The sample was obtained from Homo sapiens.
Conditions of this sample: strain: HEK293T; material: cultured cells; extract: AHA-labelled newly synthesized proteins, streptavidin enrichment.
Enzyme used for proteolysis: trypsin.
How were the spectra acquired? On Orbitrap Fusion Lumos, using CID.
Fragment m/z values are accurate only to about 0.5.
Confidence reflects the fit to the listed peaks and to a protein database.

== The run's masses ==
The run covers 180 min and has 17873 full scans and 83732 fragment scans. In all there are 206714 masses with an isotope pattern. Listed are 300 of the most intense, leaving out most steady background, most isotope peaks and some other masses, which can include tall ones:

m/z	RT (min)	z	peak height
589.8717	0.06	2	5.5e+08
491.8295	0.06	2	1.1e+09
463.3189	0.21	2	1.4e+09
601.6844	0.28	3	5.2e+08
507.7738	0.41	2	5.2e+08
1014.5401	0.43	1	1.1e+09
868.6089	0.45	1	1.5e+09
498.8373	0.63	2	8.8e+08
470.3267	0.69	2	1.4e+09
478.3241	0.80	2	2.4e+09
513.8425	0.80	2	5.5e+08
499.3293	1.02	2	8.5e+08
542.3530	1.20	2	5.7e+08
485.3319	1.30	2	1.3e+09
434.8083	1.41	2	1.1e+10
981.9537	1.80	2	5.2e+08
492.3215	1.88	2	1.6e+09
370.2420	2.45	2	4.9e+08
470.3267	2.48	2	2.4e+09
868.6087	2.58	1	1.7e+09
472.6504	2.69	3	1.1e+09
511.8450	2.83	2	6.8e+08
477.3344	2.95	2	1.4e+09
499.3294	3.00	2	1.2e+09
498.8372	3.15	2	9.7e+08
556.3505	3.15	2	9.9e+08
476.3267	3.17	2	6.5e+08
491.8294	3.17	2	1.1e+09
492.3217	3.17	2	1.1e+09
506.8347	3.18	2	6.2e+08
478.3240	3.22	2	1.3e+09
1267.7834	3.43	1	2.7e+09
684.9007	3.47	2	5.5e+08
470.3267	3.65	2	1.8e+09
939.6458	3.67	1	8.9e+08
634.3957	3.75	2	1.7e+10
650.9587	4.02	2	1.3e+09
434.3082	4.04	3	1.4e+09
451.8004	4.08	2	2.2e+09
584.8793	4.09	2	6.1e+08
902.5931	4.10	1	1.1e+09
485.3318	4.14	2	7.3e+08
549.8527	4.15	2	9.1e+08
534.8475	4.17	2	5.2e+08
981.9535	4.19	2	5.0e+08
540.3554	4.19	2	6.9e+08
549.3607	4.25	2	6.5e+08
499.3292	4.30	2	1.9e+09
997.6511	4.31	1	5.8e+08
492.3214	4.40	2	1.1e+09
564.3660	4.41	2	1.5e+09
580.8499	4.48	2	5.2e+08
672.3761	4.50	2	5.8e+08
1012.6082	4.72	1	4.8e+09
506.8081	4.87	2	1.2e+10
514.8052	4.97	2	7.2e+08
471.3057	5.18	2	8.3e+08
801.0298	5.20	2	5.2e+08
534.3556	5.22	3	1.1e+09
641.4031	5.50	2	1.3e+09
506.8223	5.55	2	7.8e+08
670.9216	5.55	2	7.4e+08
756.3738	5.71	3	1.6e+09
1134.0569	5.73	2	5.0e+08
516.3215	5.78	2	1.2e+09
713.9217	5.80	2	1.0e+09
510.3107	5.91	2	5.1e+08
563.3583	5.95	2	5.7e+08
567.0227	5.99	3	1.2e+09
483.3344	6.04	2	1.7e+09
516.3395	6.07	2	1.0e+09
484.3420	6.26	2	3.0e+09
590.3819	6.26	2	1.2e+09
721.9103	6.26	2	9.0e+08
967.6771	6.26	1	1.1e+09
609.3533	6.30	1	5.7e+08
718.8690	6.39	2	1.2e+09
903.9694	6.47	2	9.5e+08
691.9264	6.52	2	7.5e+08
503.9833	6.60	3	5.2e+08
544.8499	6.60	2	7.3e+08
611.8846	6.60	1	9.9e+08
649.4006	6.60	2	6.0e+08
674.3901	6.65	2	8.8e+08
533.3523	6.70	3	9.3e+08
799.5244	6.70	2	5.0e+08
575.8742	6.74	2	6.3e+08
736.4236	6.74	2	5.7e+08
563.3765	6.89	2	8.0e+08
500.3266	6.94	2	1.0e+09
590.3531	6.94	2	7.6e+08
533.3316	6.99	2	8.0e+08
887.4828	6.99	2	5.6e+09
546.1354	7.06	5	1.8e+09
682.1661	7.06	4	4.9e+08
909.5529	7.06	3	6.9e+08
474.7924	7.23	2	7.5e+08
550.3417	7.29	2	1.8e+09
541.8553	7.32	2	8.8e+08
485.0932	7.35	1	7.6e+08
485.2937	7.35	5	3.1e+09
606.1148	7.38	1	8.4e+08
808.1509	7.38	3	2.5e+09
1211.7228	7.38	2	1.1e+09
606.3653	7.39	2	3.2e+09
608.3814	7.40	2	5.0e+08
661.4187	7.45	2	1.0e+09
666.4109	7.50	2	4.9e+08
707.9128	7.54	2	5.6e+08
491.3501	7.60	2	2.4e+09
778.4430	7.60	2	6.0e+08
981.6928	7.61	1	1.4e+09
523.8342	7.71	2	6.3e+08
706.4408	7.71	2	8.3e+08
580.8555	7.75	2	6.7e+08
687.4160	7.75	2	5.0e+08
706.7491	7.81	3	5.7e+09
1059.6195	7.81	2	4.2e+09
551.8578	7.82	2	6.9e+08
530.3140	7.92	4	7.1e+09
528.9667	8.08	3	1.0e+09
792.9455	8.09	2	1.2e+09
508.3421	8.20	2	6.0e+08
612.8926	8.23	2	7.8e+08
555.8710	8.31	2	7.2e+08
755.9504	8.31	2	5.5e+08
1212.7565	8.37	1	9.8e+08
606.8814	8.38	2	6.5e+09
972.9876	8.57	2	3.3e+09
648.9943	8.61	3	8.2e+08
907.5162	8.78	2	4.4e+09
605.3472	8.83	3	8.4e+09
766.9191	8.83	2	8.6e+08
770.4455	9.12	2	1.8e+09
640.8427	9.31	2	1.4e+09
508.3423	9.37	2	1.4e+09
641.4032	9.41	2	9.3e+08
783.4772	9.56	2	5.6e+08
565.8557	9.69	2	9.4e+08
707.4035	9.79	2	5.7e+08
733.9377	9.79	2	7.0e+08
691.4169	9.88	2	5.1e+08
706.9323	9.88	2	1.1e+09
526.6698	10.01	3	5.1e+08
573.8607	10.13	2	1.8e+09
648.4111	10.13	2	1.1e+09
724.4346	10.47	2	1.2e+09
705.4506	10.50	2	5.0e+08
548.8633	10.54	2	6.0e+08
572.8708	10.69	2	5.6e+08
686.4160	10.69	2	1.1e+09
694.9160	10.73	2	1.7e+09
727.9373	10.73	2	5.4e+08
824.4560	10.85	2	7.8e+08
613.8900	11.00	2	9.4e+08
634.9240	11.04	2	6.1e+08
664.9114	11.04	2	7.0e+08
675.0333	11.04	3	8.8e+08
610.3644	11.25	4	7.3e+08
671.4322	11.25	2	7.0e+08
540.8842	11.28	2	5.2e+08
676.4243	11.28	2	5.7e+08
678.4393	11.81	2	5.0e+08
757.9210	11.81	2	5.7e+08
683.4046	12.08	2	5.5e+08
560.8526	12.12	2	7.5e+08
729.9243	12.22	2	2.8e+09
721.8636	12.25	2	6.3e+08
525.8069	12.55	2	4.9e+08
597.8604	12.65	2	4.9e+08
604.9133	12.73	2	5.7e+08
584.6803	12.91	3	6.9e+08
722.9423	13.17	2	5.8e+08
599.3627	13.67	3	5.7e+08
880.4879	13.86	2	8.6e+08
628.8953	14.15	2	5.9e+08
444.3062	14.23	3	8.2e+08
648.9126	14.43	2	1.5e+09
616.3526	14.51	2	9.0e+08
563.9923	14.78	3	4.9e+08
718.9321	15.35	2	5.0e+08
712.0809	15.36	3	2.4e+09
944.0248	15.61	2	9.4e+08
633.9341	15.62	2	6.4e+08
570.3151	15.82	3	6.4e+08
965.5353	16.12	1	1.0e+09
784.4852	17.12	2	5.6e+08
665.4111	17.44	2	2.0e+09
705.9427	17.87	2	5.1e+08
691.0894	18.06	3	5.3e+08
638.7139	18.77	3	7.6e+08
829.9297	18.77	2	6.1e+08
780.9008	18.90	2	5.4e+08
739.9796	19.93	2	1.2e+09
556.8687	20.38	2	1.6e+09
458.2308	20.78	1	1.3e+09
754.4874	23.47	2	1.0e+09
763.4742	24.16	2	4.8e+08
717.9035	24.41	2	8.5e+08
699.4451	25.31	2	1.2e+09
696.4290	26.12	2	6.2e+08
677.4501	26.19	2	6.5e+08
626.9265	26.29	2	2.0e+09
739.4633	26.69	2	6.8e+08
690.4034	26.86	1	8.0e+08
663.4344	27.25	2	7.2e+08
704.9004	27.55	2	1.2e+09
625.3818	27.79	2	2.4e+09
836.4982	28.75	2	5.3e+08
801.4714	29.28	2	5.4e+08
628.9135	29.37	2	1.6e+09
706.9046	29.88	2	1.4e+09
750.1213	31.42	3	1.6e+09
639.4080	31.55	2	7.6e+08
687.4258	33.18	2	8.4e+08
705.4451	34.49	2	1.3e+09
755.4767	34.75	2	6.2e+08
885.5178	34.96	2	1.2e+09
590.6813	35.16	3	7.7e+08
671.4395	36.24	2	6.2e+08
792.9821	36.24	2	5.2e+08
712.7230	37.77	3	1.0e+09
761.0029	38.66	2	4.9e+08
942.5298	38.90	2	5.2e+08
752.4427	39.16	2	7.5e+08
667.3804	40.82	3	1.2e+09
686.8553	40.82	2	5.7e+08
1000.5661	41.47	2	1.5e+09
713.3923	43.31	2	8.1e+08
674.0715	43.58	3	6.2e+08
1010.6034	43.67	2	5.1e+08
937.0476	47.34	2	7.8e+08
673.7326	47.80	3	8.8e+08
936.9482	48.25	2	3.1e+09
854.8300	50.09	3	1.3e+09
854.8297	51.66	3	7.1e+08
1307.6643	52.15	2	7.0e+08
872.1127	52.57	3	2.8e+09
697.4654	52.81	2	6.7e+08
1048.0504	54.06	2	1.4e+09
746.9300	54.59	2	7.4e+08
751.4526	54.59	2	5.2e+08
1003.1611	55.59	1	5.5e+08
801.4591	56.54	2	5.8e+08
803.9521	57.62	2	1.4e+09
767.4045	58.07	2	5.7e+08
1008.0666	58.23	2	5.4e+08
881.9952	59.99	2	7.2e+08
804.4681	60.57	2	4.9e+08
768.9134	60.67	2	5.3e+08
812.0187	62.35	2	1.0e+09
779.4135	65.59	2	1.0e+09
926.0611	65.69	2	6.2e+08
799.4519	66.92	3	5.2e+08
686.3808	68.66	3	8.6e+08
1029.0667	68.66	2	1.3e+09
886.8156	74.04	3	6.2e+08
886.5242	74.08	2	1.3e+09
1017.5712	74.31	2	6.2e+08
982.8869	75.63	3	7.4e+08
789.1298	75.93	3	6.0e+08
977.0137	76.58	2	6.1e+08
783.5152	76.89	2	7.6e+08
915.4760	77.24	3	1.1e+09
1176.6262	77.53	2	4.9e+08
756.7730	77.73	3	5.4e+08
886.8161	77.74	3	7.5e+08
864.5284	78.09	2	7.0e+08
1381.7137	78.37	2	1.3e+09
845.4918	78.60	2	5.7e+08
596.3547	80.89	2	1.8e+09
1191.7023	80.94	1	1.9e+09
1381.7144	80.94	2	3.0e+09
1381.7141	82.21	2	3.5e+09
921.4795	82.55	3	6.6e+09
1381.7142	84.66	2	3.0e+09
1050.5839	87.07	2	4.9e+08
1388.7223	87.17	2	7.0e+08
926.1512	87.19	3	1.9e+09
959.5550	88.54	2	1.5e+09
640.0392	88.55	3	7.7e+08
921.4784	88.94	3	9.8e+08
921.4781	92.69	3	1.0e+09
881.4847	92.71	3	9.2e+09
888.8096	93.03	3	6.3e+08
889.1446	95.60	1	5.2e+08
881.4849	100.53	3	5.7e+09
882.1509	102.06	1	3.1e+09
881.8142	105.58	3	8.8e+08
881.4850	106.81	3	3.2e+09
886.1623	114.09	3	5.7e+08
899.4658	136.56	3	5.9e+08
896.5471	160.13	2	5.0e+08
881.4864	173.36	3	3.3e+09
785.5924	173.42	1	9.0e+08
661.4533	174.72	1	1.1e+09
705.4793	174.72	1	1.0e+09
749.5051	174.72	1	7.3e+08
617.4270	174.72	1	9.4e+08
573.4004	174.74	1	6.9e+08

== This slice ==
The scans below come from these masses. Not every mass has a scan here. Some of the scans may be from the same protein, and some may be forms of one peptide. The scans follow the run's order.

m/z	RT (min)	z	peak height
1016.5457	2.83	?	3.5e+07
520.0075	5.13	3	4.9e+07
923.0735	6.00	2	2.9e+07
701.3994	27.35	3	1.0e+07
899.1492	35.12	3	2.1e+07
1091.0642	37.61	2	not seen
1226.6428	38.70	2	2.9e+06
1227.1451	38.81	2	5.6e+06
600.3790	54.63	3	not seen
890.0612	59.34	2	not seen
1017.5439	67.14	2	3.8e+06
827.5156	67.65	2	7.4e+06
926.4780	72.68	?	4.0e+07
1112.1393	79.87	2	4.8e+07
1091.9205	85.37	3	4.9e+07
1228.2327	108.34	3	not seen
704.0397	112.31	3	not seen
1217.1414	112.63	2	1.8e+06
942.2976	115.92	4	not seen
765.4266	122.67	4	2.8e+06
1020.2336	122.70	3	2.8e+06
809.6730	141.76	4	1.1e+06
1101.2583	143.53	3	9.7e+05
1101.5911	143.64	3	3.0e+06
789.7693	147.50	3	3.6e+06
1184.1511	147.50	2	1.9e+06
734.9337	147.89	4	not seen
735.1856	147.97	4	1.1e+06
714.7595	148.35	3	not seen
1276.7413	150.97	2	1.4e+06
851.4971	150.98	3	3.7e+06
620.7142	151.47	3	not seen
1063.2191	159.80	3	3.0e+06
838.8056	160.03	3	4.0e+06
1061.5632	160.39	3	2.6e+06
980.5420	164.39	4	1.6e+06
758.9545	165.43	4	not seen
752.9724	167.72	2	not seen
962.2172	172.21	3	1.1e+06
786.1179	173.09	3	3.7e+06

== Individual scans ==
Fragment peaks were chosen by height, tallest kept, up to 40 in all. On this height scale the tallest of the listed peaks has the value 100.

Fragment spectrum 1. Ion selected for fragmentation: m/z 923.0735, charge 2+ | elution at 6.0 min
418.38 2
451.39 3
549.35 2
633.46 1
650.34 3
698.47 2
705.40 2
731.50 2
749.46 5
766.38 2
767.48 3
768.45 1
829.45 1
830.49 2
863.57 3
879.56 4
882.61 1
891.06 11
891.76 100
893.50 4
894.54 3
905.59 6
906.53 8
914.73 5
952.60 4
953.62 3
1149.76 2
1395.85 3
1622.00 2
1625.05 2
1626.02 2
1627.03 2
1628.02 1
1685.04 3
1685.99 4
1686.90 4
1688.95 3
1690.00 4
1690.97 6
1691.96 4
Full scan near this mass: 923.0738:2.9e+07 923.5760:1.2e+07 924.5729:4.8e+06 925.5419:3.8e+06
Possible peptides:
#1 (tmtpro)-SQK(tmtpro)PVM(ox)VK(tmtpro) - fairly confident, 90%
Protein: Large ribosomal subunit protein eL28 (RPL28, P46779)
Assigned peaks: 451.39 (y1), 893.50 (y5), 952.60 (b3)

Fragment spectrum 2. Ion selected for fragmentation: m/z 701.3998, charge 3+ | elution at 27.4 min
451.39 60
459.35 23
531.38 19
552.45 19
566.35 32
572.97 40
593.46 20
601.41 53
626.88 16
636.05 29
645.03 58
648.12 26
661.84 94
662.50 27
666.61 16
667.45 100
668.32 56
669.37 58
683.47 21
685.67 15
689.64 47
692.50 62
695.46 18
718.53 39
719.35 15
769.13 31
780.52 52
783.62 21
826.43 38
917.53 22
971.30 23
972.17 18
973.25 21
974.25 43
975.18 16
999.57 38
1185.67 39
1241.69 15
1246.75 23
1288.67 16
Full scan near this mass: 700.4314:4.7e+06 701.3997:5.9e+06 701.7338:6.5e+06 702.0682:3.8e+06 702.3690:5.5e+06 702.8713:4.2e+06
Possible peptides:
#1 (tmtpro)-QGTTPPIWHLTDK(tmtpro) - confident, 99%
Protein: Double-stranded RNA-specific adenosine deaminase (ADAR, P55265)
Assigned peaks: 451.39 (y1), 459.35 (y5^2), 552.45 (y6^2), 566.35 (y2), 593.46 (b8^2), 661.84 (b9^2), 667.45 (y3), 668.32 (y3+i), 692.50 (b4), 695.46 (p-H2O^3), 718.53 (b10^2), 769.13 (b11^2), 780.52 (y4), 826.43 (b12^2), 917.53 (y5), 999.57 (b7), 1185.67 (b8)

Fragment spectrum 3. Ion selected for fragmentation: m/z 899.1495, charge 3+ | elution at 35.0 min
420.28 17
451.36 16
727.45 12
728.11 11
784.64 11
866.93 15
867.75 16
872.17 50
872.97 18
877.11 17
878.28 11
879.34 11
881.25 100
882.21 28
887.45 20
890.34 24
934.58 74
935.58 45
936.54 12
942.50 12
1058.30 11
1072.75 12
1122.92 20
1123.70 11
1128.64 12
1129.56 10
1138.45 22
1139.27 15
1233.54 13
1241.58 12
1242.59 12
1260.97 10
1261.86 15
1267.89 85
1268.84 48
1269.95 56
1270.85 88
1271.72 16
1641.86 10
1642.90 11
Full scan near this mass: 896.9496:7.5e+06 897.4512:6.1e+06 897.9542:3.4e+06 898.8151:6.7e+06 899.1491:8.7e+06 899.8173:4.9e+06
Possible peptides:
#1 (tmtpro)-DMGYGNWISK(tmtpro)PQEEK(tmtpro) with an M+1 precursor - leaning, 80%
#2 (tmtpro)-DMGYGNWISK(tmtpro)PQ(deam)EEK(tmtpro) - doubtful, 5%
The extra dalton could be deamidation or an isotope peak.
Protein: Double-stranded RNA-specific adenosine deaminase (ADAR, P55265)
Assigned peaks (first sequence): 420.28 (b1), 451.36 (y1), 727.45 (y7^2), 872.17 (b10-H2O^2), 877.11 (y9^2), 881.25 (b10^2), 934.58 (y5), 935.58 (y5+i), 942.50 (b6), 1058.30 (b13^2), 1072.75 (y13^2), 1122.92 (b14^2), 1128.64 (b7), 1129.56 (b7+i), 1138.45 (y14^2), 1241.58 (b8), 1242.59 (b8+i)

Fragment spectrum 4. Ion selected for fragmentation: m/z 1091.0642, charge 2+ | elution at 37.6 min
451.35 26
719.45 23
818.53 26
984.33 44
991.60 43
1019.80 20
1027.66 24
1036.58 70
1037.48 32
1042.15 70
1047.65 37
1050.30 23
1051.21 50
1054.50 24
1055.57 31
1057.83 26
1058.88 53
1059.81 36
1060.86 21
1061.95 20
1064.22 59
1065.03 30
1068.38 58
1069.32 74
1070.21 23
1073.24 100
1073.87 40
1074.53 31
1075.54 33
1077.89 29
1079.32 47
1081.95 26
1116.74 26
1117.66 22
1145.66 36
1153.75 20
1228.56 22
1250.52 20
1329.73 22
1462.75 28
Possible peptides:
#1 (tmtpro)-EVADVLVDGYNVHYGAR - fairly confident, 90%
Protein: Mitochondrial disaggregase (CLPB, Q9H078)
Assigned peaks: 719.45 (b4), 818.53 (b5), 1036.58 (y9), 1037.48 (y9+i), 1081.95 (p-H2O^2), 1145.66 (b8), 1250.52 (y11), 1462.75 (y13)

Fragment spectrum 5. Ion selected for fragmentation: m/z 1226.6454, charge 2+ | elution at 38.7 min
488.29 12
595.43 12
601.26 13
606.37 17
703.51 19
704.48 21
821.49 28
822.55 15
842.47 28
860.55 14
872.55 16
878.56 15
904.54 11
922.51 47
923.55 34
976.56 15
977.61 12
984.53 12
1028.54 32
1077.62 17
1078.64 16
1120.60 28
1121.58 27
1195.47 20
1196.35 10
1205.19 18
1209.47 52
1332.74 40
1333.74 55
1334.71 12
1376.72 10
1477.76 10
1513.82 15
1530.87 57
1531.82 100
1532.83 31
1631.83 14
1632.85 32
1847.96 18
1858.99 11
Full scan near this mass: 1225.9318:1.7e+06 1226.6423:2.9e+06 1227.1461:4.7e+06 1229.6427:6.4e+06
Possible peptides:
#1 (tmtpro)-TAESQTPTPSATSFFSGK(tmtpro) - fairly confident, 90%
Protein: Double-stranded RNA-specific adenosine deaminase (ADAR, P55265)
Assigned peaks: 595.43 (y3), 606.37 (b3), 821.49 (b5), 822.55 (b5+i), 872.55 (y5-NH3), 904.54 (b6-H2O), 922.51 (b6), 923.55 (b6+i), 976.56 (y6), 977.61 (y6+i), 1077.62 (y7), 1120.60 (b8), 1332.74 (y10), 1513.82 (y12-NH3), 1530.87 (y12), 1631.83 (y13)

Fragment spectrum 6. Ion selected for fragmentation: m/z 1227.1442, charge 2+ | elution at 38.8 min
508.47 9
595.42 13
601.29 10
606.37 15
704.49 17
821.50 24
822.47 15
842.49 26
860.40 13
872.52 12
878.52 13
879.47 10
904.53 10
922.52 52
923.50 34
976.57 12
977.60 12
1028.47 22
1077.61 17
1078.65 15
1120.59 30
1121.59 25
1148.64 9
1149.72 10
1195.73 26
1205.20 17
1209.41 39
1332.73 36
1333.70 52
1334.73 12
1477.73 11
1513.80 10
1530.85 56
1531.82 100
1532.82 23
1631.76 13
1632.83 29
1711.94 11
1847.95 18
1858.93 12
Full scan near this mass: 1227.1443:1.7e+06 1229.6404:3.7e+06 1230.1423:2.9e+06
Possible peptides:
#1 (tmtpro)-TAESQ(deam)TPTPSATSFFSGK(tmtpro) - doubtful, 35%
#2 (tmtpro)-TAESQTPTPSATSFFSGK(tmtpro) with an M+1 precursor - doubtful, 15%
#3 other - tentative, 50%
The extra dalton could be deamidation or an isotope peak.
Protein: Double-stranded RNA-specific adenosine deaminase (ADAR, P55265), if the peptide is right
Assigned peaks (first sequence): 508.47 (y2), 595.42 (y3), 606.37 (b3), 822.47 (b5), 872.52 (y5-NH3), 976.57 (y6), 1077.61 (y7), 1121.59 (b8), 1148.64 (y8), 1332.73 (y10), 1477.73 (b12), 1513.80 (y12-NH3), 1530.85 (y12), 1631.76 (y13), 1711.94 (b14), 1847.95 (y15), 1858.93 (b15)

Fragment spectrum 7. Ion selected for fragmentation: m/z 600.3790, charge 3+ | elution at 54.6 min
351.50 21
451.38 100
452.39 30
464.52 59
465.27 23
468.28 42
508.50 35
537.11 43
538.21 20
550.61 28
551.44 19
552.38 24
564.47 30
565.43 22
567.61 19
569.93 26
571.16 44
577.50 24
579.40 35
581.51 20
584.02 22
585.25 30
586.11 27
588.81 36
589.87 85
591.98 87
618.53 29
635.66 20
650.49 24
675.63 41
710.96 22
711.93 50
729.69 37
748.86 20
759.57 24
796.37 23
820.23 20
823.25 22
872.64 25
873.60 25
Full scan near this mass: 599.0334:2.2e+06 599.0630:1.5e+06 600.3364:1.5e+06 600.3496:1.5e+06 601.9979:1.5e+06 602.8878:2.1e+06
Possible peptides:
#1 (tmtpro)-IVEILPEHLK(tmtpro) - confident, 98%
Protein: Leucine-rich repeats and immunoglobulin-like domains protein 3 (LRIG3, Q6UXM1)
Assigned peaks: 351.50 (y3^2), 451.38 (y1), 452.39 (y1+i), 464.52 (y5^2), 564.47 (y2), 577.50 (y7^2), 618.53 (b8^2 or a3), 759.57 (b4), 872.64 (b5)

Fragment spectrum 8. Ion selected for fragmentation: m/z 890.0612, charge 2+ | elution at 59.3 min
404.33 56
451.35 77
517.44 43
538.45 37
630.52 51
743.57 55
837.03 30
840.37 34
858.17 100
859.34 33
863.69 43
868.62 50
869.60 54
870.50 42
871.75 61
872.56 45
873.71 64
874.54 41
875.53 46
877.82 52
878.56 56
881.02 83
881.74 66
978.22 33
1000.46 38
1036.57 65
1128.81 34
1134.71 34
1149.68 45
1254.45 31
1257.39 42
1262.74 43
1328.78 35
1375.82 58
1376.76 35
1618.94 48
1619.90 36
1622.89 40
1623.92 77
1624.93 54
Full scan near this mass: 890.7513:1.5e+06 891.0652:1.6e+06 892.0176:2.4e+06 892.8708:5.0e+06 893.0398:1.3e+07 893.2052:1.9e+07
Possible peptides:
#1 (tmtpro)-VILIQEQLSK(tmtpro) - confident, 99%
Protein: DNA-directed RNA polymerase III subunit RPC2 (POLR3B, Q9NW08)
Assigned peaks: 404.33 (b1), 451.35 (y1), 517.44 (b2), 538.45 (y2), 630.52 (b3), 743.57 (b4), 871.75 (b5), 881.02 (p-H2O^2), 1036.57 (y6), 1128.81 (b7), 1149.68 (y7), 1262.74 (y8), 1328.78 (b9), 1375.82 (y9), 1376.76 (y9+i)

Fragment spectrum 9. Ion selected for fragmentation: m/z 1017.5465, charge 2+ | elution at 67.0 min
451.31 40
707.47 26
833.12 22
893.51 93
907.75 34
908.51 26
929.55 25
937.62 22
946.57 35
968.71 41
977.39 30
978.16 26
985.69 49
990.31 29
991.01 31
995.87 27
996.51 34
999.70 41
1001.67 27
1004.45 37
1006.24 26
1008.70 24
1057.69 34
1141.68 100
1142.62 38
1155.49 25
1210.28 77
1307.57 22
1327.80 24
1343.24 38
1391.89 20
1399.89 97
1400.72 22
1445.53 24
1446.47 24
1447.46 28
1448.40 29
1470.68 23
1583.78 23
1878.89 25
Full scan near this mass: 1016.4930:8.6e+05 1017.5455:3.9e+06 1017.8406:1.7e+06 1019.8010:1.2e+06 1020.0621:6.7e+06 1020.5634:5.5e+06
Possible peptides:
#1 (tmtpro)-VTSDADPMWYLK(tmtpro) - confident, 99%
Protein: DNA-directed RNA polymerase III subunit RPC2 (POLR3B, Q9NW08)
Assigned peaks: 451.31 (y1), 707.47 (b4), 893.51 (b6), 1008.70 (p-H2O^2), 1141.68 (y6), 1142.62 (y6+i), 1307.57 (b9), 1327.80 (y8), 1470.68 (b10), 1583.78 (b11)

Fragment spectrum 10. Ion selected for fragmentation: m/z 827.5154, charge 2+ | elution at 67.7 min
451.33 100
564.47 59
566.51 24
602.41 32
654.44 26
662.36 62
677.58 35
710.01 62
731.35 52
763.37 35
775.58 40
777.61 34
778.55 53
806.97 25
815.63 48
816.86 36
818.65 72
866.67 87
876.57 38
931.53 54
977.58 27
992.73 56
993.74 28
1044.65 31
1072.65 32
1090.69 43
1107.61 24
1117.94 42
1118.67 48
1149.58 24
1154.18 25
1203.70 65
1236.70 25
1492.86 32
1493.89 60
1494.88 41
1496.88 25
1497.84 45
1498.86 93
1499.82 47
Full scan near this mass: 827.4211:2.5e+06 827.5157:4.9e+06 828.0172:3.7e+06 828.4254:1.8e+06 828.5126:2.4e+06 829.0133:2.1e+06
Possible peptides:
#1 (tmtpro)-LEDTITLIK(tmtpro) - confident, 99%
Protein: Protein arginine N-methyltransferase 3 (PRMT3, O60678)
Assigned peaks: 451.33 (y1), 564.47 (y2), 662.36 (b3), 677.58 (y3), 763.37 (b4), 778.55 (y4), 818.65 (p-H2O^2), 876.57 (b5), 977.58 (b6), 992.73 (y6), 993.74 (y6+i), 1072.65 (b7-H2O), 1090.69 (b7), 1107.61 (y7), 1203.70 (b8), 1236.70 (y8)

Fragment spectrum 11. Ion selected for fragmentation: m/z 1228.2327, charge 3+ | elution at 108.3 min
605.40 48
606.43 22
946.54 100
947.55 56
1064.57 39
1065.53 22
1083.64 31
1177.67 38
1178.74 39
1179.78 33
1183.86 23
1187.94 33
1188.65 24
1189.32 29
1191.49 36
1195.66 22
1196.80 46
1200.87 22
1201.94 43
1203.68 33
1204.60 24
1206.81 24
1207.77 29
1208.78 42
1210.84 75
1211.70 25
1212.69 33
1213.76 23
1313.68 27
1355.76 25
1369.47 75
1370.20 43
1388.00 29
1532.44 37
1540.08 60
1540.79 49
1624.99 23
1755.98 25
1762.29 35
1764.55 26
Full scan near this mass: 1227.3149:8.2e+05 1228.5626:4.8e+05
Possible peptides:
#1 (tmtpro)-SNDGTTLAIASSYMYEMDDTEHPEDGIFIR - fairly confident, 90%
Protein: Mitotic checkpoint protein BUB3 (BUB3, O43684)
Assigned peaks: 605.40 (y5), 606.43 (y5+i), 946.54 (y8), 947.55 (y8+i), 1064.57 (b8), 1083.64 (y9), 1177.67 (b9), 1195.66 (y10-NH3), 1212.69 (y10), 1213.76 (y10+i), 1313.68 (y11), 1369.47 (b22^2), 1540.08 (b25^2), 1624.99 (b27^2)

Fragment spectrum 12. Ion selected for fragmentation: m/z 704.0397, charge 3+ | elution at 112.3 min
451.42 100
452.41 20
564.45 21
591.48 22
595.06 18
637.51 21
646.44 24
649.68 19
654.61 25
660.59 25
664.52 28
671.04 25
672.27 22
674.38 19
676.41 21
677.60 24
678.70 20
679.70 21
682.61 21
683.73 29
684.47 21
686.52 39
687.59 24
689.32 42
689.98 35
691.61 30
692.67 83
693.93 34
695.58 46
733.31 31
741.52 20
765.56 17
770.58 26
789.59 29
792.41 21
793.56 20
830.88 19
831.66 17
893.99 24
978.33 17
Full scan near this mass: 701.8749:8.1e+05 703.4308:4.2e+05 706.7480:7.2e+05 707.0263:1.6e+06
Possible peptides:
#1 (tmtpro)-LDLFQEHMFEVLER - tentative, 55%
#2 other - tentative, 45%
Protein: Protein polybromo-1 (PBRM1, Q86U86), if the peptide is right
Assigned peaks: 646.44 (b3), 733.31 (b9^2 or y11^2), 792.41 (y6)

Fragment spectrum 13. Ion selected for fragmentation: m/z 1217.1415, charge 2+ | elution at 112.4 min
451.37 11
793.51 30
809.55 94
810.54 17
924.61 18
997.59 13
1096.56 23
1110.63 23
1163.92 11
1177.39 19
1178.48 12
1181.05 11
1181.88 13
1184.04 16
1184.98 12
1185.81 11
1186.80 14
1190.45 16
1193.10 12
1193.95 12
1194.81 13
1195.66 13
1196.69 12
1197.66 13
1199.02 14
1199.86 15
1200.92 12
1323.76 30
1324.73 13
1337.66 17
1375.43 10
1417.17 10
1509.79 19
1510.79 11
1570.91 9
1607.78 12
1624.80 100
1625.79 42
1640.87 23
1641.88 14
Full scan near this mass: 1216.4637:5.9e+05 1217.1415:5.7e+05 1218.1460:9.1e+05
Possible peptides:
#1 (tmtpro)-ATGGSDGFVNIWDPFNK(tmtpro) - fairly confident, 90%
Protein: Mitotic checkpoint protein BUB3 (BUB3, O43684)
Assigned peaks: 451.37 (y1), 793.51 (b6), 809.55 (y4), 810.54 (y4+i), 924.61 (y5), 997.59 (b8), 1096.56 (b9), 1110.63 (y6), 1323.76 (b11), 1324.73 (b11+i), 1337.66 (y8), 1509.79 (b12), 1510.79 (b12+i), 1607.78 (b13-NH3), 1624.80 (b13), 1625.79 (b13+i), 1640.87 (y11), 1641.88 (y11+i)

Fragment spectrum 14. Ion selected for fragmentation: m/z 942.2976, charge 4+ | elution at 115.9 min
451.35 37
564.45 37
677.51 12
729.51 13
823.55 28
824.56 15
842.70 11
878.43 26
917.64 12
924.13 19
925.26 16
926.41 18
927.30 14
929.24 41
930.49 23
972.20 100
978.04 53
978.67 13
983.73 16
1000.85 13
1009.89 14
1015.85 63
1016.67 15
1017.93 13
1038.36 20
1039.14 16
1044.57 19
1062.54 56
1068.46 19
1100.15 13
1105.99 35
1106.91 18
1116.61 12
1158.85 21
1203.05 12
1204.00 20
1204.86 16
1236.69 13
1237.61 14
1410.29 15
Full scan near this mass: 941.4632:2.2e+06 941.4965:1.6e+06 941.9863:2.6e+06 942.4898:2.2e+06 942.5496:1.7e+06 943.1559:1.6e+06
Possible peptides:
#1 (tmtpro)-K(tmtpro)VPILVAQEGESSQQLNDSSVIISALK(tmtpro) - fairly confident, 90%
Protein: Prostaglandin E synthase 2 (PTGES2, Q9H7Z7)
Assigned peaks: 451.35 (y1), 564.45 (y2), 729.51 (b8^2), 930.49 (b12^2 or y6-H2O), 1038.36 (b14^2), 1062.54 (y17^2), 1158.85 (b16^2)

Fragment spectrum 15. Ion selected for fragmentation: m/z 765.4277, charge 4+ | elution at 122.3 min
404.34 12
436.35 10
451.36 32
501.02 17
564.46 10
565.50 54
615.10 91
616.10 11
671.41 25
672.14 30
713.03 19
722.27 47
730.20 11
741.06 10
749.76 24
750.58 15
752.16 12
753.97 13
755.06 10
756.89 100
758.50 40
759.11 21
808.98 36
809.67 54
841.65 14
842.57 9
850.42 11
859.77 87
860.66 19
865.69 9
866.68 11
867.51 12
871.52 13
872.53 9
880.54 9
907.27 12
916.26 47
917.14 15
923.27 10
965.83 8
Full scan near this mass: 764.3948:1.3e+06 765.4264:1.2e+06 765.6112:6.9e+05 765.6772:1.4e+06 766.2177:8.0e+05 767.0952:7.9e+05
Possible peptides:
#1 (tmtpro)-VPAEGLEEVLTTPETVLTGHTEK(tmtpro) - fairly confident, 90%
Protein: Isoform 3 of Coronin-7 (CORO7, P57737-3) (or a close relative)
Assigned peaks: 404.34 (b1), 451.36 (y1), 565.50 (b8^2), 713.03 (b11-H2O^2), 722.27 (b11^2), 758.50 (b5 or y11^2), 808.98 (y12^2), 859.77 (y13^2), 871.52 (b6), 872.53 (b6+i), 916.26 (y14^2), 965.83 (y15^2)

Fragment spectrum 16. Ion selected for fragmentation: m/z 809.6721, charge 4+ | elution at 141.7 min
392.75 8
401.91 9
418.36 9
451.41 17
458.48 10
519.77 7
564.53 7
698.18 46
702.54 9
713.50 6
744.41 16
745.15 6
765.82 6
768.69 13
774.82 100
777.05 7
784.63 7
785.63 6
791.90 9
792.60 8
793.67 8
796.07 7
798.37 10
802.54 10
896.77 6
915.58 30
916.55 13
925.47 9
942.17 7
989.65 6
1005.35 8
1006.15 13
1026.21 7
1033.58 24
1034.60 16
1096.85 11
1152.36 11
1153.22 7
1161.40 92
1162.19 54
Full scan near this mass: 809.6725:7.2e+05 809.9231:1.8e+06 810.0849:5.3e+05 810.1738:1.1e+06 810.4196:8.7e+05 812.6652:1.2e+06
Possible peptides:
#1 (tmtpro)-LPDTALPTLQNGAAVTDLAWDPFDPHR - tentative, 60%
#2 other - tentative, 40%
Protein: Isoform 3 of Coronin-7 (CORO7, P57737-3) (or a close relative), if the peptide is right
Assigned peaks: 401.91 (b5^2), 418.36 (b1), 458.48 (b6^2), 713.50 (b4-H2O), 768.69 (y21-H2O^3 or y6), 774.82 (y21^3), 802.54 (b5), 915.58 (b6), 916.55 (b6+i), 1152.36 (y21-H2O^2), 1161.40 (y21^2)

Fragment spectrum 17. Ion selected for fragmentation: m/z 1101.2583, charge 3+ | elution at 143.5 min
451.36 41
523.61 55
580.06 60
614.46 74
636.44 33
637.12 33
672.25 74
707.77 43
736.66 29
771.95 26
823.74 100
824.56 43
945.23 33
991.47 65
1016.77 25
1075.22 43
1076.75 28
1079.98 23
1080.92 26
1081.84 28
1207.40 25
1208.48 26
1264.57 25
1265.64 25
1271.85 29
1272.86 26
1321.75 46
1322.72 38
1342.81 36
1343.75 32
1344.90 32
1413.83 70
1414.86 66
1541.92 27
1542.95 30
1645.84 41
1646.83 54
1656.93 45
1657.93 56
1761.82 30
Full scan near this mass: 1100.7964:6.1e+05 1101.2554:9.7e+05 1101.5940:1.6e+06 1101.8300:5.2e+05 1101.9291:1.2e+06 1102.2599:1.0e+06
Possible peptides:
#1 (tmtpro)-NNSVVQVLLAAGADPNLGDDFSSVYK(tmtpro) - fairly confident, 90%
Protein: Mitochondrial disaggregase (CLPB, Q9H078)
Assigned peaks: 451.36 (y1), 614.46 (y2), 945.23 (y15^2), 991.47 (b17^2), 1208.48 (b21^2), 1264.57 (y8), 1265.64 (y8+i), 1271.85 (b9), 1272.86 (b9+i), 1321.75 (y9), 1322.72 (y9+i), 1342.81 (b10), 1343.75 (b10+i), 1413.83 (b11), 1414.86 (b11+i), 1541.92 (b13), 1542.95 (b13+i), 1645.84 (y12), 1656.93 (b14), 1657.93 (b14+i)

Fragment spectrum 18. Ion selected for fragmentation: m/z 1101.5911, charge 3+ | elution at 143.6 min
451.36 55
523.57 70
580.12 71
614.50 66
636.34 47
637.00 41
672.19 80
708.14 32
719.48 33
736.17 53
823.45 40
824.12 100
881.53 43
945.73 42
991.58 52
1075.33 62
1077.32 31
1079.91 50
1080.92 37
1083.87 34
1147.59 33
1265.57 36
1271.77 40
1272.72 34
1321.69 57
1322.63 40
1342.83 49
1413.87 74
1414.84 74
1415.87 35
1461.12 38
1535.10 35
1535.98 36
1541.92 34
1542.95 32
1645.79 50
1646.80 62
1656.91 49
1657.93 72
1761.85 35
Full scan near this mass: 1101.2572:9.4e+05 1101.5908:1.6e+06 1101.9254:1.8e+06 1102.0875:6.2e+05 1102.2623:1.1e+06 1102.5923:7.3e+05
Possible peptides:
#1 (tmtpro)-NNSVVQVLLAAGADPNLGDDFSSVYK(tmtpro) with an M+1 precursor - doubtful, 35%
#2 (tmtpro)-NNSVVQVLLAAGADPN(deam)LGDDFSSVYK(tmtpro) - doubtful, 30%
#3 (tmtpro)-NNSVVQ(deam)VLLAAGADPNLGDDFSSVYK(tmtpro) - doubtful, 15%
#4 other - doubtful, 20%
Protein: Mitochondrial disaggregase (CLPB, Q9H078), if the peptide is right
Assigned peaks (first sequence): 451.36 (y1), 614.50 (y2), 719.48 (b4), 823.45 (y12^2), 1077.32 (b19^2), 1271.77 (b9), 1272.72 (b9+i), 1321.69 (y9), 1322.63 (y9+i), 1342.83 (b10), 1413.87 (b11), 1414.84 (b11+i), 1541.92 (b13), 1542.95 (b13+i), 1645.79 (y12), 1646.80 (y12+i), 1656.91 (b14)

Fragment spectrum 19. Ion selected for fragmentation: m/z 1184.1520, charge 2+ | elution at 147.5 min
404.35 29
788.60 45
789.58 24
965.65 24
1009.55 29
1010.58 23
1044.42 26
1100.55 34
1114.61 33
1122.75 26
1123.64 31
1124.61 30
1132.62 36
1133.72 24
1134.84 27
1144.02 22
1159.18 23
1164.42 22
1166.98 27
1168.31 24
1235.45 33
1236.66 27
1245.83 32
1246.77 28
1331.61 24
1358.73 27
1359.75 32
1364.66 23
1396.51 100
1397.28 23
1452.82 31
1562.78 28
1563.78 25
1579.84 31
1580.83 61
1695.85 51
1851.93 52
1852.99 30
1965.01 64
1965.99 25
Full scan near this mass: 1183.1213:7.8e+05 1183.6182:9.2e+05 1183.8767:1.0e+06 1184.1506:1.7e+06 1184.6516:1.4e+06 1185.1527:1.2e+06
Possible peptides:
#1 (tmtpro)-VLGVDQSEILYQAMDIIR - fairly confident, 90%
Protein: Protein arginine N-methyltransferase 3 (PRMT3, O60678)
Assigned peaks: 404.35 (b1), 788.60 (b5), 789.58 (b5+i), 1009.55 (y8), 1010.58 (y8+i), 1114.61 (b8-H2O), 1122.75 (y9), 1132.62 (b8), 1133.72 (b8+i), 1235.45 (y10), 1245.83 (b9), 1246.77 (b9+i), 1358.73 (b10), 1364.66 (y11), 1562.78 (y13-NH3), 1563.78 (y13-NH3+i), 1579.84 (y13), 1851.93 (b14), 1852.99 (b14+i)

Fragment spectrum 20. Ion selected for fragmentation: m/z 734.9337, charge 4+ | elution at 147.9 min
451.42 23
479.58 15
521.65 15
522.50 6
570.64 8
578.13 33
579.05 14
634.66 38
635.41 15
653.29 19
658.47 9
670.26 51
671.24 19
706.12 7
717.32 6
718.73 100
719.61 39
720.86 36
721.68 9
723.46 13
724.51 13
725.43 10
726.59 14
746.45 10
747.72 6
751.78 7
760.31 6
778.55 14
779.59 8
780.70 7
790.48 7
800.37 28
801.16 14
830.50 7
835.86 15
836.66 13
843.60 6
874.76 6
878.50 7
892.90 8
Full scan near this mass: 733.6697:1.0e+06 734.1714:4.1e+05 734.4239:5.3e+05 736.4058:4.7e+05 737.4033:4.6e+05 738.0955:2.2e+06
Possible peptides:
#1 (tmtpro)-IDTLMYLLAYPQK(tmtpro)PMVK(tmtpro) - confident, 99%
Protein: DNA-directed RNA polymerase III subunit RPC2 (POLR3B, Q9NW08)
Assigned peaks: 451.42 (y1), 578.13 (b7^2), 634.66 (b8^2), 670.26 (b9^2), 718.73 (y7^2), 747.72 (b4), 751.78 (b10^2), 778.55 (y4), 779.59 (y4+i), 800.37 (y8^2 or b11^2), 835.86 (y9^2), 878.50 (b5)

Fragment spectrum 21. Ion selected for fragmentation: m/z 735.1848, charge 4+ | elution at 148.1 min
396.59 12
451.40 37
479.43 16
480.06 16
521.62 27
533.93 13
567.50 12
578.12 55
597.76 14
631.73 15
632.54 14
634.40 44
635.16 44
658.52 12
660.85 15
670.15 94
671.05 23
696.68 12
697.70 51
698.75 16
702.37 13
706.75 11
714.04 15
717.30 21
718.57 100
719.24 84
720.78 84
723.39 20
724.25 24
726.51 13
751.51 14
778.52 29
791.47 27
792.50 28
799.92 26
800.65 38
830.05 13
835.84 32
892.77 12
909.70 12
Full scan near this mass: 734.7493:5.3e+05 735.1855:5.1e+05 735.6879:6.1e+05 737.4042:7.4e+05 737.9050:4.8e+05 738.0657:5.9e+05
Possible peptides:
#1 (tmtpro)-IDTLMYLLAYPQK(tmtpro)PMVK(tmtpro) with an M+1 precursor - fairly confident, 95%
Protein: DNA-directed RNA polymerase III subunit RPC2 (POLR3B, Q9NW08)
Assigned peaks: 451.40 (y1), 634.40 (b3 or b8^2), 670.15 (b9^2), 718.57 (y7^2), 751.51 (b10^2), 778.52 (y4), 799.92 (y8^2 or b11^2), 835.84 (y9^2)

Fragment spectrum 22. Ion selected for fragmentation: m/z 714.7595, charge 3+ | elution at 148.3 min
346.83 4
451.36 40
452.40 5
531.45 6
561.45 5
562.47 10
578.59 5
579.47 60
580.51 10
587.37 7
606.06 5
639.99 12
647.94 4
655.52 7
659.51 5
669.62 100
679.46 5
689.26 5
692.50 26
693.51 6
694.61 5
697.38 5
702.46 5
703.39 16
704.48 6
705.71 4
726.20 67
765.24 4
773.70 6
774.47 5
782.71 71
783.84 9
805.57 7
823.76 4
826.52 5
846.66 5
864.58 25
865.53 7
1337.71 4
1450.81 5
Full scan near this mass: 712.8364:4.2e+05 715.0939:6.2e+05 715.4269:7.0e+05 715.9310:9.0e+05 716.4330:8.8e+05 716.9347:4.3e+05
Possible peptides:
#1 (tmtpro)-IIWFPDNFLIQK(tmtpro) - confident, 99%
Protein: WASH complex subunit 4 (WASHC4, Q2M389)
Assigned peaks: 346.83 (y3^2), 451.36 (y1), 452.40 (y1+i), 531.45 (b2), 561.45 (y2-H2O), 562.47 (y2-NH3), 579.47 (y2), 580.51 (y2+i), 639.99 (y8^2), 669.62 (b8^2), 692.50 (y3), 693.51 (y3+i), 726.20 (b9^2), 773.70 (b10-H2O^2), 782.71 (b10^2), 805.57 (y4), 864.58 (b4), 865.53 (b4+i), 1337.71 (b8), 1450.81 (b9)

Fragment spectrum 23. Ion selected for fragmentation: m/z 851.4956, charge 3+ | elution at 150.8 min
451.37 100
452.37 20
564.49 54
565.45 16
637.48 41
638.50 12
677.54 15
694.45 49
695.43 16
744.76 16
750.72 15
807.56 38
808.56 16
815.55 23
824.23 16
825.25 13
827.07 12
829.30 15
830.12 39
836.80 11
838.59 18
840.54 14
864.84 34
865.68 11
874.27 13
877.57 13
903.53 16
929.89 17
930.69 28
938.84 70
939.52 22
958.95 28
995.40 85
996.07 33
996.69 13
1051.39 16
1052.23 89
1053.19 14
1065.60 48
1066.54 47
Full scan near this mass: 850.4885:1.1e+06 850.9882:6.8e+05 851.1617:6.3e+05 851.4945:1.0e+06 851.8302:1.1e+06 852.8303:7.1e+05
Possible peptides:
#1 (tmtpro)-LQEYNIPGVIQSVIGWK(tmtpro) - confident, 99%
Protein: Phosphatidate cytidylyltransferase 2 (CDS2, O95674)
Assigned peaks: 451.37 (y1), 452.37 (y1+i), 637.48 (y2), 638.50 (y2+i), 694.45 (y3), 695.43 (y3+i), 744.76 (y11^2), 807.56 (y4), 808.56 (y4+i), 824.23 (b12^2), 838.59 (b4), 939.52 (y14^2), 1065.60 (b6)

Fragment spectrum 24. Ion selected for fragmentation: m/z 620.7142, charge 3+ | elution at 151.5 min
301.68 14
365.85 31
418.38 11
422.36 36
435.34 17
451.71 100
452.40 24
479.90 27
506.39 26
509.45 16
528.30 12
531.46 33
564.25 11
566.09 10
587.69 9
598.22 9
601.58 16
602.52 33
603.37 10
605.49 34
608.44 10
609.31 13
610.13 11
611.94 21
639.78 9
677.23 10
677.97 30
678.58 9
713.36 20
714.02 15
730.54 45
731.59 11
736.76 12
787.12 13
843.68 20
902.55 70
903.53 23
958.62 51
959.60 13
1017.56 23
Possible peptides:
#1 (tmtpro)-LLAQLDPSLVAFLR - confident, 99%
Protein: RNA polymerase II-associated protein 1 (RPAP1, Q9BWH6)
Assigned peaks: 365.85 (b4^2), 418.38 (b1), 422.36 (b5^2), 435.34 (y3), 451.71 (y8^2), 506.39 (y4), 509.45 (y9^2), 528.30 (b7^2), 531.46 (b2), 566.09 (y10^2), 602.52 (b3), 603.37 (b3+i), 605.49 (y5), 677.97 (b10^2), 730.54 (b4), 731.59 (b4+i), 787.12 (b12^2), 843.68 (b5 or b13^2), 902.55 (y8), 903.53 (y8+i), 958.62 (b6), 959.60 (b6+i), 1017.56 (y9)

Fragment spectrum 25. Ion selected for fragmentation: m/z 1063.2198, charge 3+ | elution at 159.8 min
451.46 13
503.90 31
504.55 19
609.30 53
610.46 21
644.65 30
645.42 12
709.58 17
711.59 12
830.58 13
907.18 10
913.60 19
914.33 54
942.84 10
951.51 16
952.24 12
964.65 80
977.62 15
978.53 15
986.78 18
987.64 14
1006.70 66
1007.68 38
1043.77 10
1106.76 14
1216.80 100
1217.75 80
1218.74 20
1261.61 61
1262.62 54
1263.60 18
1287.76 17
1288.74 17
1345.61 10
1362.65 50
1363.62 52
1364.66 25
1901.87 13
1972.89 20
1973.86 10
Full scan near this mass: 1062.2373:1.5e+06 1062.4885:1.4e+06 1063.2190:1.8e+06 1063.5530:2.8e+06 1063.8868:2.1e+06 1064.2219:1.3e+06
Possible peptides:
#1 (ac)-MDVLAEEFGNLTPEQLAAPIPTVEEK(tmtpro) - fairly confident, 90%
Protein: DNA-directed RNA polymerase III subunit RPC2 (POLR3B, Q9NW08)
Assigned peaks: 451.46 (y1), 503.90 (y6^2), 609.30 (y8^2), 644.65 (y9^2), 709.58 (y3), 913.60 (y14^2), 977.62 (b18-H2O^2 or b8), 986.78 (b18^2), 1006.70 (y6), 1007.68 (y6+i), 1216.80 (y8), 1217.75 (y8+i), 1261.61 (b11), 1262.62 (b11+i), 1287.76 (y9), 1288.74 (y9+i), 1345.61 (b12-NH3), 1362.65 (b12), 1363.62 (b12+i)

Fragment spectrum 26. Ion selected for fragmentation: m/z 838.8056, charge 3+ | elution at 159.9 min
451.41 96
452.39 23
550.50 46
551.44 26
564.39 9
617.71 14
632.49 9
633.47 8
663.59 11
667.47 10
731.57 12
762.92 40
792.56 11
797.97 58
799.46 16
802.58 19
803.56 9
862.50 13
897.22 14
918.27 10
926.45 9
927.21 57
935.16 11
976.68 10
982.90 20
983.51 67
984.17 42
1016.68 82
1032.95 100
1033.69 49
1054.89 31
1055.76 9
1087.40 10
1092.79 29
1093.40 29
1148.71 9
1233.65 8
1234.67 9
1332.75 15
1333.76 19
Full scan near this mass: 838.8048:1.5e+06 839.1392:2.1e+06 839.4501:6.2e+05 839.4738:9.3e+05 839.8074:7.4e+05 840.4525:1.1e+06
Possible peptides:
#1 (tmtpro)-FVPDLEDIVNFEELVK(tmtpro) - confident, 99%
Protein: WASH complex subunit 4 (WASHC4, Q2M389)
Assigned peaks: 451.41 (y1), 550.50 (y2), 617.71 (b8^2), 632.49 (y8-H2O^2), 663.59 (y3), 792.56 (y4), 926.45 (b13^2), 983.51 (b14^2), 1032.95 (b15^2), 1233.65 (b8), 1332.75 (b9)

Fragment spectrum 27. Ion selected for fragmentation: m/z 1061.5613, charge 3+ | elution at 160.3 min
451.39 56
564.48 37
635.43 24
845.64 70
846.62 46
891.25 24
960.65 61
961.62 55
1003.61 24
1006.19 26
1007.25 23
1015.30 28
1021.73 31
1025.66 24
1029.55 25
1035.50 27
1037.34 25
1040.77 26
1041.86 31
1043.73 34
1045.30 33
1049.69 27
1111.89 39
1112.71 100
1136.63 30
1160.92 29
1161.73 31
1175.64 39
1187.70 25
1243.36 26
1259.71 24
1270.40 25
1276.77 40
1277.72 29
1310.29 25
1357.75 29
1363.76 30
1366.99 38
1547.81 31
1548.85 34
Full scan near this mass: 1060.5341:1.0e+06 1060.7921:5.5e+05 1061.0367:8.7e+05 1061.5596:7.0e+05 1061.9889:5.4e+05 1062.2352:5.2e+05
Possible peptides:
#1 (tmtpro)-IEDALDDSIGDVWDFNLDPIALK(tmtpro) - fairly confident, 90%
Protein: WASH complex subunit 4 (WASHC4, Q2M389)
Assigned peaks: 451.39 (y1), 564.48 (y2), 635.43 (y3), 845.64 (y5), 960.65 (y6), 1111.89 (y17^2), 1187.70 (y8), 1259.71 (b9-NH3), 1276.77 (b9), 1277.72 (b9+i), 1357.75 (b22-H2O^2), 1366.99 (b22^2), 1547.81 (b12), 1548.85 (b12+i)

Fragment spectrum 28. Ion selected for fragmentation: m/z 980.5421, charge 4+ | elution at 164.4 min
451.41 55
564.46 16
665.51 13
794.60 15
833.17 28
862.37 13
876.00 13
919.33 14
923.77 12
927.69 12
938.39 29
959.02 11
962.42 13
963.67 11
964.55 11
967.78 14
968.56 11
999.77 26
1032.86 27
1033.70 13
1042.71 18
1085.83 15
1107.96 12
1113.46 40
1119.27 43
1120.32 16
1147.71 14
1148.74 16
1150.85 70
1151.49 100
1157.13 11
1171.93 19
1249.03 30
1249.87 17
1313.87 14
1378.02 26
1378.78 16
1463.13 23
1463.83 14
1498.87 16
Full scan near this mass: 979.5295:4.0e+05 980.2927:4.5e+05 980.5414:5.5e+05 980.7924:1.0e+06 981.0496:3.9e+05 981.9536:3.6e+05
Possible peptides:
#1 (tmtpro)-FVPDLEDIVN(deam)FEELVK(tmtpro)EEGLAEETLK(tmtpro) - leaning, 70%
#2 (tmtpro)-FVPDLEDIVNFEELVK(tmtpro)EEGLAEETLK(tmtpro) with an M+1 precursor - doubtful, 20%
The extra dalton could be deamidation or an isotope peak.
Protein: WASH complex subunit 4 (WASHC4, Q2M389)
Assigned peaks (first sequence): 451.41 (y1), 564.46 (y2), 665.51 (y3), 794.60 (y4), 923.77 (y5), 1107.96 (y7), 1147.71 (y8-NH3), 1150.85 (y25-H2O^3), 1313.87 (b17^2), 1498.87 (b21^2)

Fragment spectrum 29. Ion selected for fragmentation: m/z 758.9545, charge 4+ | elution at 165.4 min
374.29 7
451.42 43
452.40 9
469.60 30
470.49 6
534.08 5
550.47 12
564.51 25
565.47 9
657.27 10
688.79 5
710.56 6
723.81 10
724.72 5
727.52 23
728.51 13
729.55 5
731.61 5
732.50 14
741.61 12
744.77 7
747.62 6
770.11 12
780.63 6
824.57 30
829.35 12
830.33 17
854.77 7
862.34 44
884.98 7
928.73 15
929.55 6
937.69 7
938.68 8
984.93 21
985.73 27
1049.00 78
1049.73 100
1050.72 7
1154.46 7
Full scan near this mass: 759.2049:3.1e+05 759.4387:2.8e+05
Possible peptides:
#1 (tmtpro)-WNVLGLQGALLTHFLQPIYLK(tmtpro) - fairly confident, 90%
Protein: Double-stranded RNA-specific adenosine deaminase (ADAR, P55265)
Assigned peaks: 451.42 (y1), 452.40 (y1+i), 469.60 (y5^2), 564.51 (y2), 565.47 (y2+i), 710.56 (y3-NH3), 727.52 (y3), 728.51 (y3+i), 830.33 (y11-H2O^2), 854.77 (b13^2), 937.69 (y5), 984.93 (b15^2), 1049.00 (b16^2)

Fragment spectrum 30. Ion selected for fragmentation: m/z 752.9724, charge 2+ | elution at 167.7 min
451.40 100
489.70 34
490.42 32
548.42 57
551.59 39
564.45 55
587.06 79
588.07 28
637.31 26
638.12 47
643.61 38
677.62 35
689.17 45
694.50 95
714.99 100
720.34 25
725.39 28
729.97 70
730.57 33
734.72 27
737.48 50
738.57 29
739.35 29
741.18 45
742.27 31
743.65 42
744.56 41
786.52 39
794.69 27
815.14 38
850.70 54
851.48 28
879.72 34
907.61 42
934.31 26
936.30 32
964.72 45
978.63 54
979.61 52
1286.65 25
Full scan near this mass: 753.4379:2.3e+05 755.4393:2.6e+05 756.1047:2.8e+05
Possible peptides: unknown

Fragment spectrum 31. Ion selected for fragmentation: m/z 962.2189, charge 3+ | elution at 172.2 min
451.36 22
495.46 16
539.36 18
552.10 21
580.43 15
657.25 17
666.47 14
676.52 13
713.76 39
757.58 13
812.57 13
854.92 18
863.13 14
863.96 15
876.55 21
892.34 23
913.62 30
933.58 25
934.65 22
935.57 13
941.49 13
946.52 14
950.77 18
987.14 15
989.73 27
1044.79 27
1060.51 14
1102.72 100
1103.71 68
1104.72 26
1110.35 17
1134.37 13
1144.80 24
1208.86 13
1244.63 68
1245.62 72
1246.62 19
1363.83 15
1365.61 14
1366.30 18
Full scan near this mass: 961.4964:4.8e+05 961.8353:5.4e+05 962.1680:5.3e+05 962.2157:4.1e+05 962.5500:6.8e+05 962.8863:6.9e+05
Possible peptides:
#1 (tmtpro)-LSEELLLPLLSQPTLGSLWDSLR - fairly confident, 90%
Protein: RNA polymerase II-associated protein 1 (RPAP1, Q9BWH6)
Assigned peaks: 495.46 (b6^2), 552.10 (b7^2), 676.52 (y5), 713.76 (b10^2), 876.55 (y7 or b5), 892.34 (y16^2), 933.58 (y8), 989.73 (b6), 1102.72 (b7), 1103.71 (b7+i), 1244.63 (y11)

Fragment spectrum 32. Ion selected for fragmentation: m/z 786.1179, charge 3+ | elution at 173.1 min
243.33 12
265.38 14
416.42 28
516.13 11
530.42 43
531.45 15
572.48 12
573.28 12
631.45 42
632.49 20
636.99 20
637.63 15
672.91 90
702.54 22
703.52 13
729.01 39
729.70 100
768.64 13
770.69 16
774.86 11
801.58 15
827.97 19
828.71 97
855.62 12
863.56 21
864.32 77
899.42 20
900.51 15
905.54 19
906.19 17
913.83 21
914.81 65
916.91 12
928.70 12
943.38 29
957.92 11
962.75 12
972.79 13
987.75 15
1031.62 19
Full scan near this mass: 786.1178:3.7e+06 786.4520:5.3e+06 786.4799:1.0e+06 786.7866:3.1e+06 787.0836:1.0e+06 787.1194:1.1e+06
Possible peptides:
#1 (tmtpro)-EILEQLLEAIVVATNPSGR - fairly confident, 90%
Protein: Protein polybromo-1 (PBRM1, Q86U86)
Assigned peaks: 416.42 (y4), 516.13 (b6^2), 530.42 (y5), 531.45 (y5+i), 631.45 (y6), 632.49 (y6+i), 702.54 (y7), 703.52 (y7+i), 729.01 (b10^2), 801.58 (y8), 863.56 (b13^2)

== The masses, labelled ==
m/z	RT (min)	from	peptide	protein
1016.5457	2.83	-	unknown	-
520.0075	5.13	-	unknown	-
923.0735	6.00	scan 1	(tmtpro)-SQK(tmtpro)PVM(ox)VK(tmtpro)	RPL28
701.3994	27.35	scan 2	(tmtpro)-QGTTPPIWHLTDK(tmtpro)	ADAR
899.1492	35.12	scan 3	(tmtpro)-DMGYGNWISK(tmtpro)PQEEK(tmtpro) with an M+1 precursor (uncertain)	ADAR
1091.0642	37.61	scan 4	(tmtpro)-EVADVLVDGYNVHYGAR	CLPB
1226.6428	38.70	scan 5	(tmtpro)-TAESQTPTPSATSFFSGK(tmtpro)	ADAR
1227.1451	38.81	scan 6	(tmtpro)-TAESQ(deam)TPTPSATSFFSGK(tmtpro) (only a guess)	ADAR, if the peptide is right
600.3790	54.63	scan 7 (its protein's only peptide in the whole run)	(tmtpro)-IVEILPEHLK(tmtpro)	LRIG3 (rests on one peptide)
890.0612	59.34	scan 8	(tmtpro)-VILIQEQLSK(tmtpro)	POLR3B
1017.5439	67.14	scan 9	(tmtpro)-VTSDADPMWYLK(tmtpro)	POLR3B
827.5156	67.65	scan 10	(tmtpro)-LEDTITLIK(tmtpro)	PRMT3
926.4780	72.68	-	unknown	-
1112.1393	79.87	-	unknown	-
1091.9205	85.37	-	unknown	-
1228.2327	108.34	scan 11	(tmtpro)-SNDGTTLAIASSYMYEMDDTEHPEDGIFIR	BUB3
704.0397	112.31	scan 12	(tmtpro)-LDLFQEHMFEVLER (uncertain)	PBRM1, if the peptide is right
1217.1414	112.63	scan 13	(tmtpro)-ATGGSDGFVNIWDPFNK(tmtpro)	BUB3
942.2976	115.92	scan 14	(tmtpro)-K(tmtpro)VPILVAQEGESSQQLNDSSVIISALK(tmtpro)	PTGES2
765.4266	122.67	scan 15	(tmtpro)-VPAEGLEEVLTTPETVLTGHTEK(tmtpro)	CORO7 (or a close relative)
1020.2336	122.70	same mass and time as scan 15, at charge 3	(tmtpro)-VPAEGLEEVLTTPETVLTGHTEK(tmtpro)	CORO7 (or a close relative)
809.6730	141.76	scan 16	(tmtpro)-LPDTALPTLQNGAAVTDLAWDPFDPHR (uncertain)	CORO7 (or a close relative), if the peptide is right
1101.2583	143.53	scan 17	(tmtpro)-NNSVVQVLLAAGADPNLGDDFSSVYK(tmtpro)	CLPB
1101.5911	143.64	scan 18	(tmtpro)-NNSVVQVLLAAGADPNLGDDFSSVYK(tmtpro) with an M+1 precursor (only a guess)	CLPB, if the peptide is right
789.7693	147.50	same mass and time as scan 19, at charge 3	(tmtpro)-VLGVDQSEILYQAMDIIR	PRMT3
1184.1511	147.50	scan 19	(tmtpro)-VLGVDQSEILYQAMDIIR	PRMT3
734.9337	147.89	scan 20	(tmtpro)-IDTLMYLLAYPQK(tmtpro)PMVK(tmtpro)	POLR3B
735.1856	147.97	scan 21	(tmtpro)-IDTLMYLLAYPQK(tmtpro)PMVK(tmtpro) with an M+1 precursor	POLR3B
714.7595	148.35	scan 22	(tmtpro)-IIWFPDNFLIQK(tmtpro)	WASHC4
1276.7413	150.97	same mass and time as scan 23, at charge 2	(tmtpro)-LQEYNIPGVIQSVIGWK(tmtpro)	CDS2
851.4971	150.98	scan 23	(tmtpro)-LQEYNIPGVIQSVIGWK(tmtpro)	CDS2
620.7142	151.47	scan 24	(tmtpro)-LLAQLDPSLVAFLR	RPAP1
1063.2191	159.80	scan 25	(ac)-MDVLAEEFGNLTPEQLAAPIPTVEEK(tmtpro)	POLR3B
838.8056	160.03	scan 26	(tmtpro)-FVPDLEDIVNFEELVK(tmtpro)	WASHC4
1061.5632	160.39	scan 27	(tmtpro)-IEDALDDSIGDVWDFNLDPIALK(tmtpro)	WASHC4
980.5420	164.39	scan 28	(tmtpro)-FVPDLEDIVN(deam)FEELVK(tmtpro)EEGLAEETLK(tmtpro) (uncertain)	WASHC4
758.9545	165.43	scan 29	(tmtpro)-WNVLGLQGALLTHFLQPIYLK(tmtpro)	ADAR
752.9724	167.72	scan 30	unknown	-
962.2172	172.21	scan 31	(tmtpro)-LSEELLLPLLSQPTLGSLWDSLR	RPAP1
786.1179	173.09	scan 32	(tmtpro)-EILEQLLEAIVVATNPSGR	PBRM1

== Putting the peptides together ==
- Scans 2, 3, 5 and 29: 4 peptides of Double-stranded RNA-specific adenosine deaminase (ADAR, P55265). These scans cover residues 346-358, 596-613, 1043-1063 and 1205-1219 of its 1226 residues. Scan 6 may belong here too.
- Scans 4 and 17: 2 peptides of Mitochondrial disaggregase (CLPB, Q9H078). These scans cover residues 179-204 and 604-620 of its 707 residues. Scan 18 may belong here too.
- Scans 8, 9, 20, 21 and 25: 4 peptides of DNA-directed RNA polymerase III subunit RPC2 (POLR3B, Q9NW08). These scans cover residues 1-26, 65-76, 177-186 and 705-721 of its 1133 residues.
- Scans 10 and 19: 2 peptides of Protein arginine N-methyltransferase 3 (PRMT3, O60678). These scans cover residues 281-298 and 302-310 of its 531 residues.
- Scans 11 and 13: 2 peptides of Mitotic checkpoint protein BUB3 (BUB3, O43684). These scans cover residues 250-266 and 285-314 of its 328 residues.
- Scans 22, 26, 27 and 28: 4 peptides of WASH complex subunit 4 (WASHC4, Q2M389). These scans cover residues 45-67, 356-367 and 943-968 of its 1173 residues.
- Scans 24 and 31: 2 peptides of RNA polymerase II-associated protein 1 (RPAP1, Q9BWH6). These scans cover residues 250-263 and 827-849 of its 1393 residues.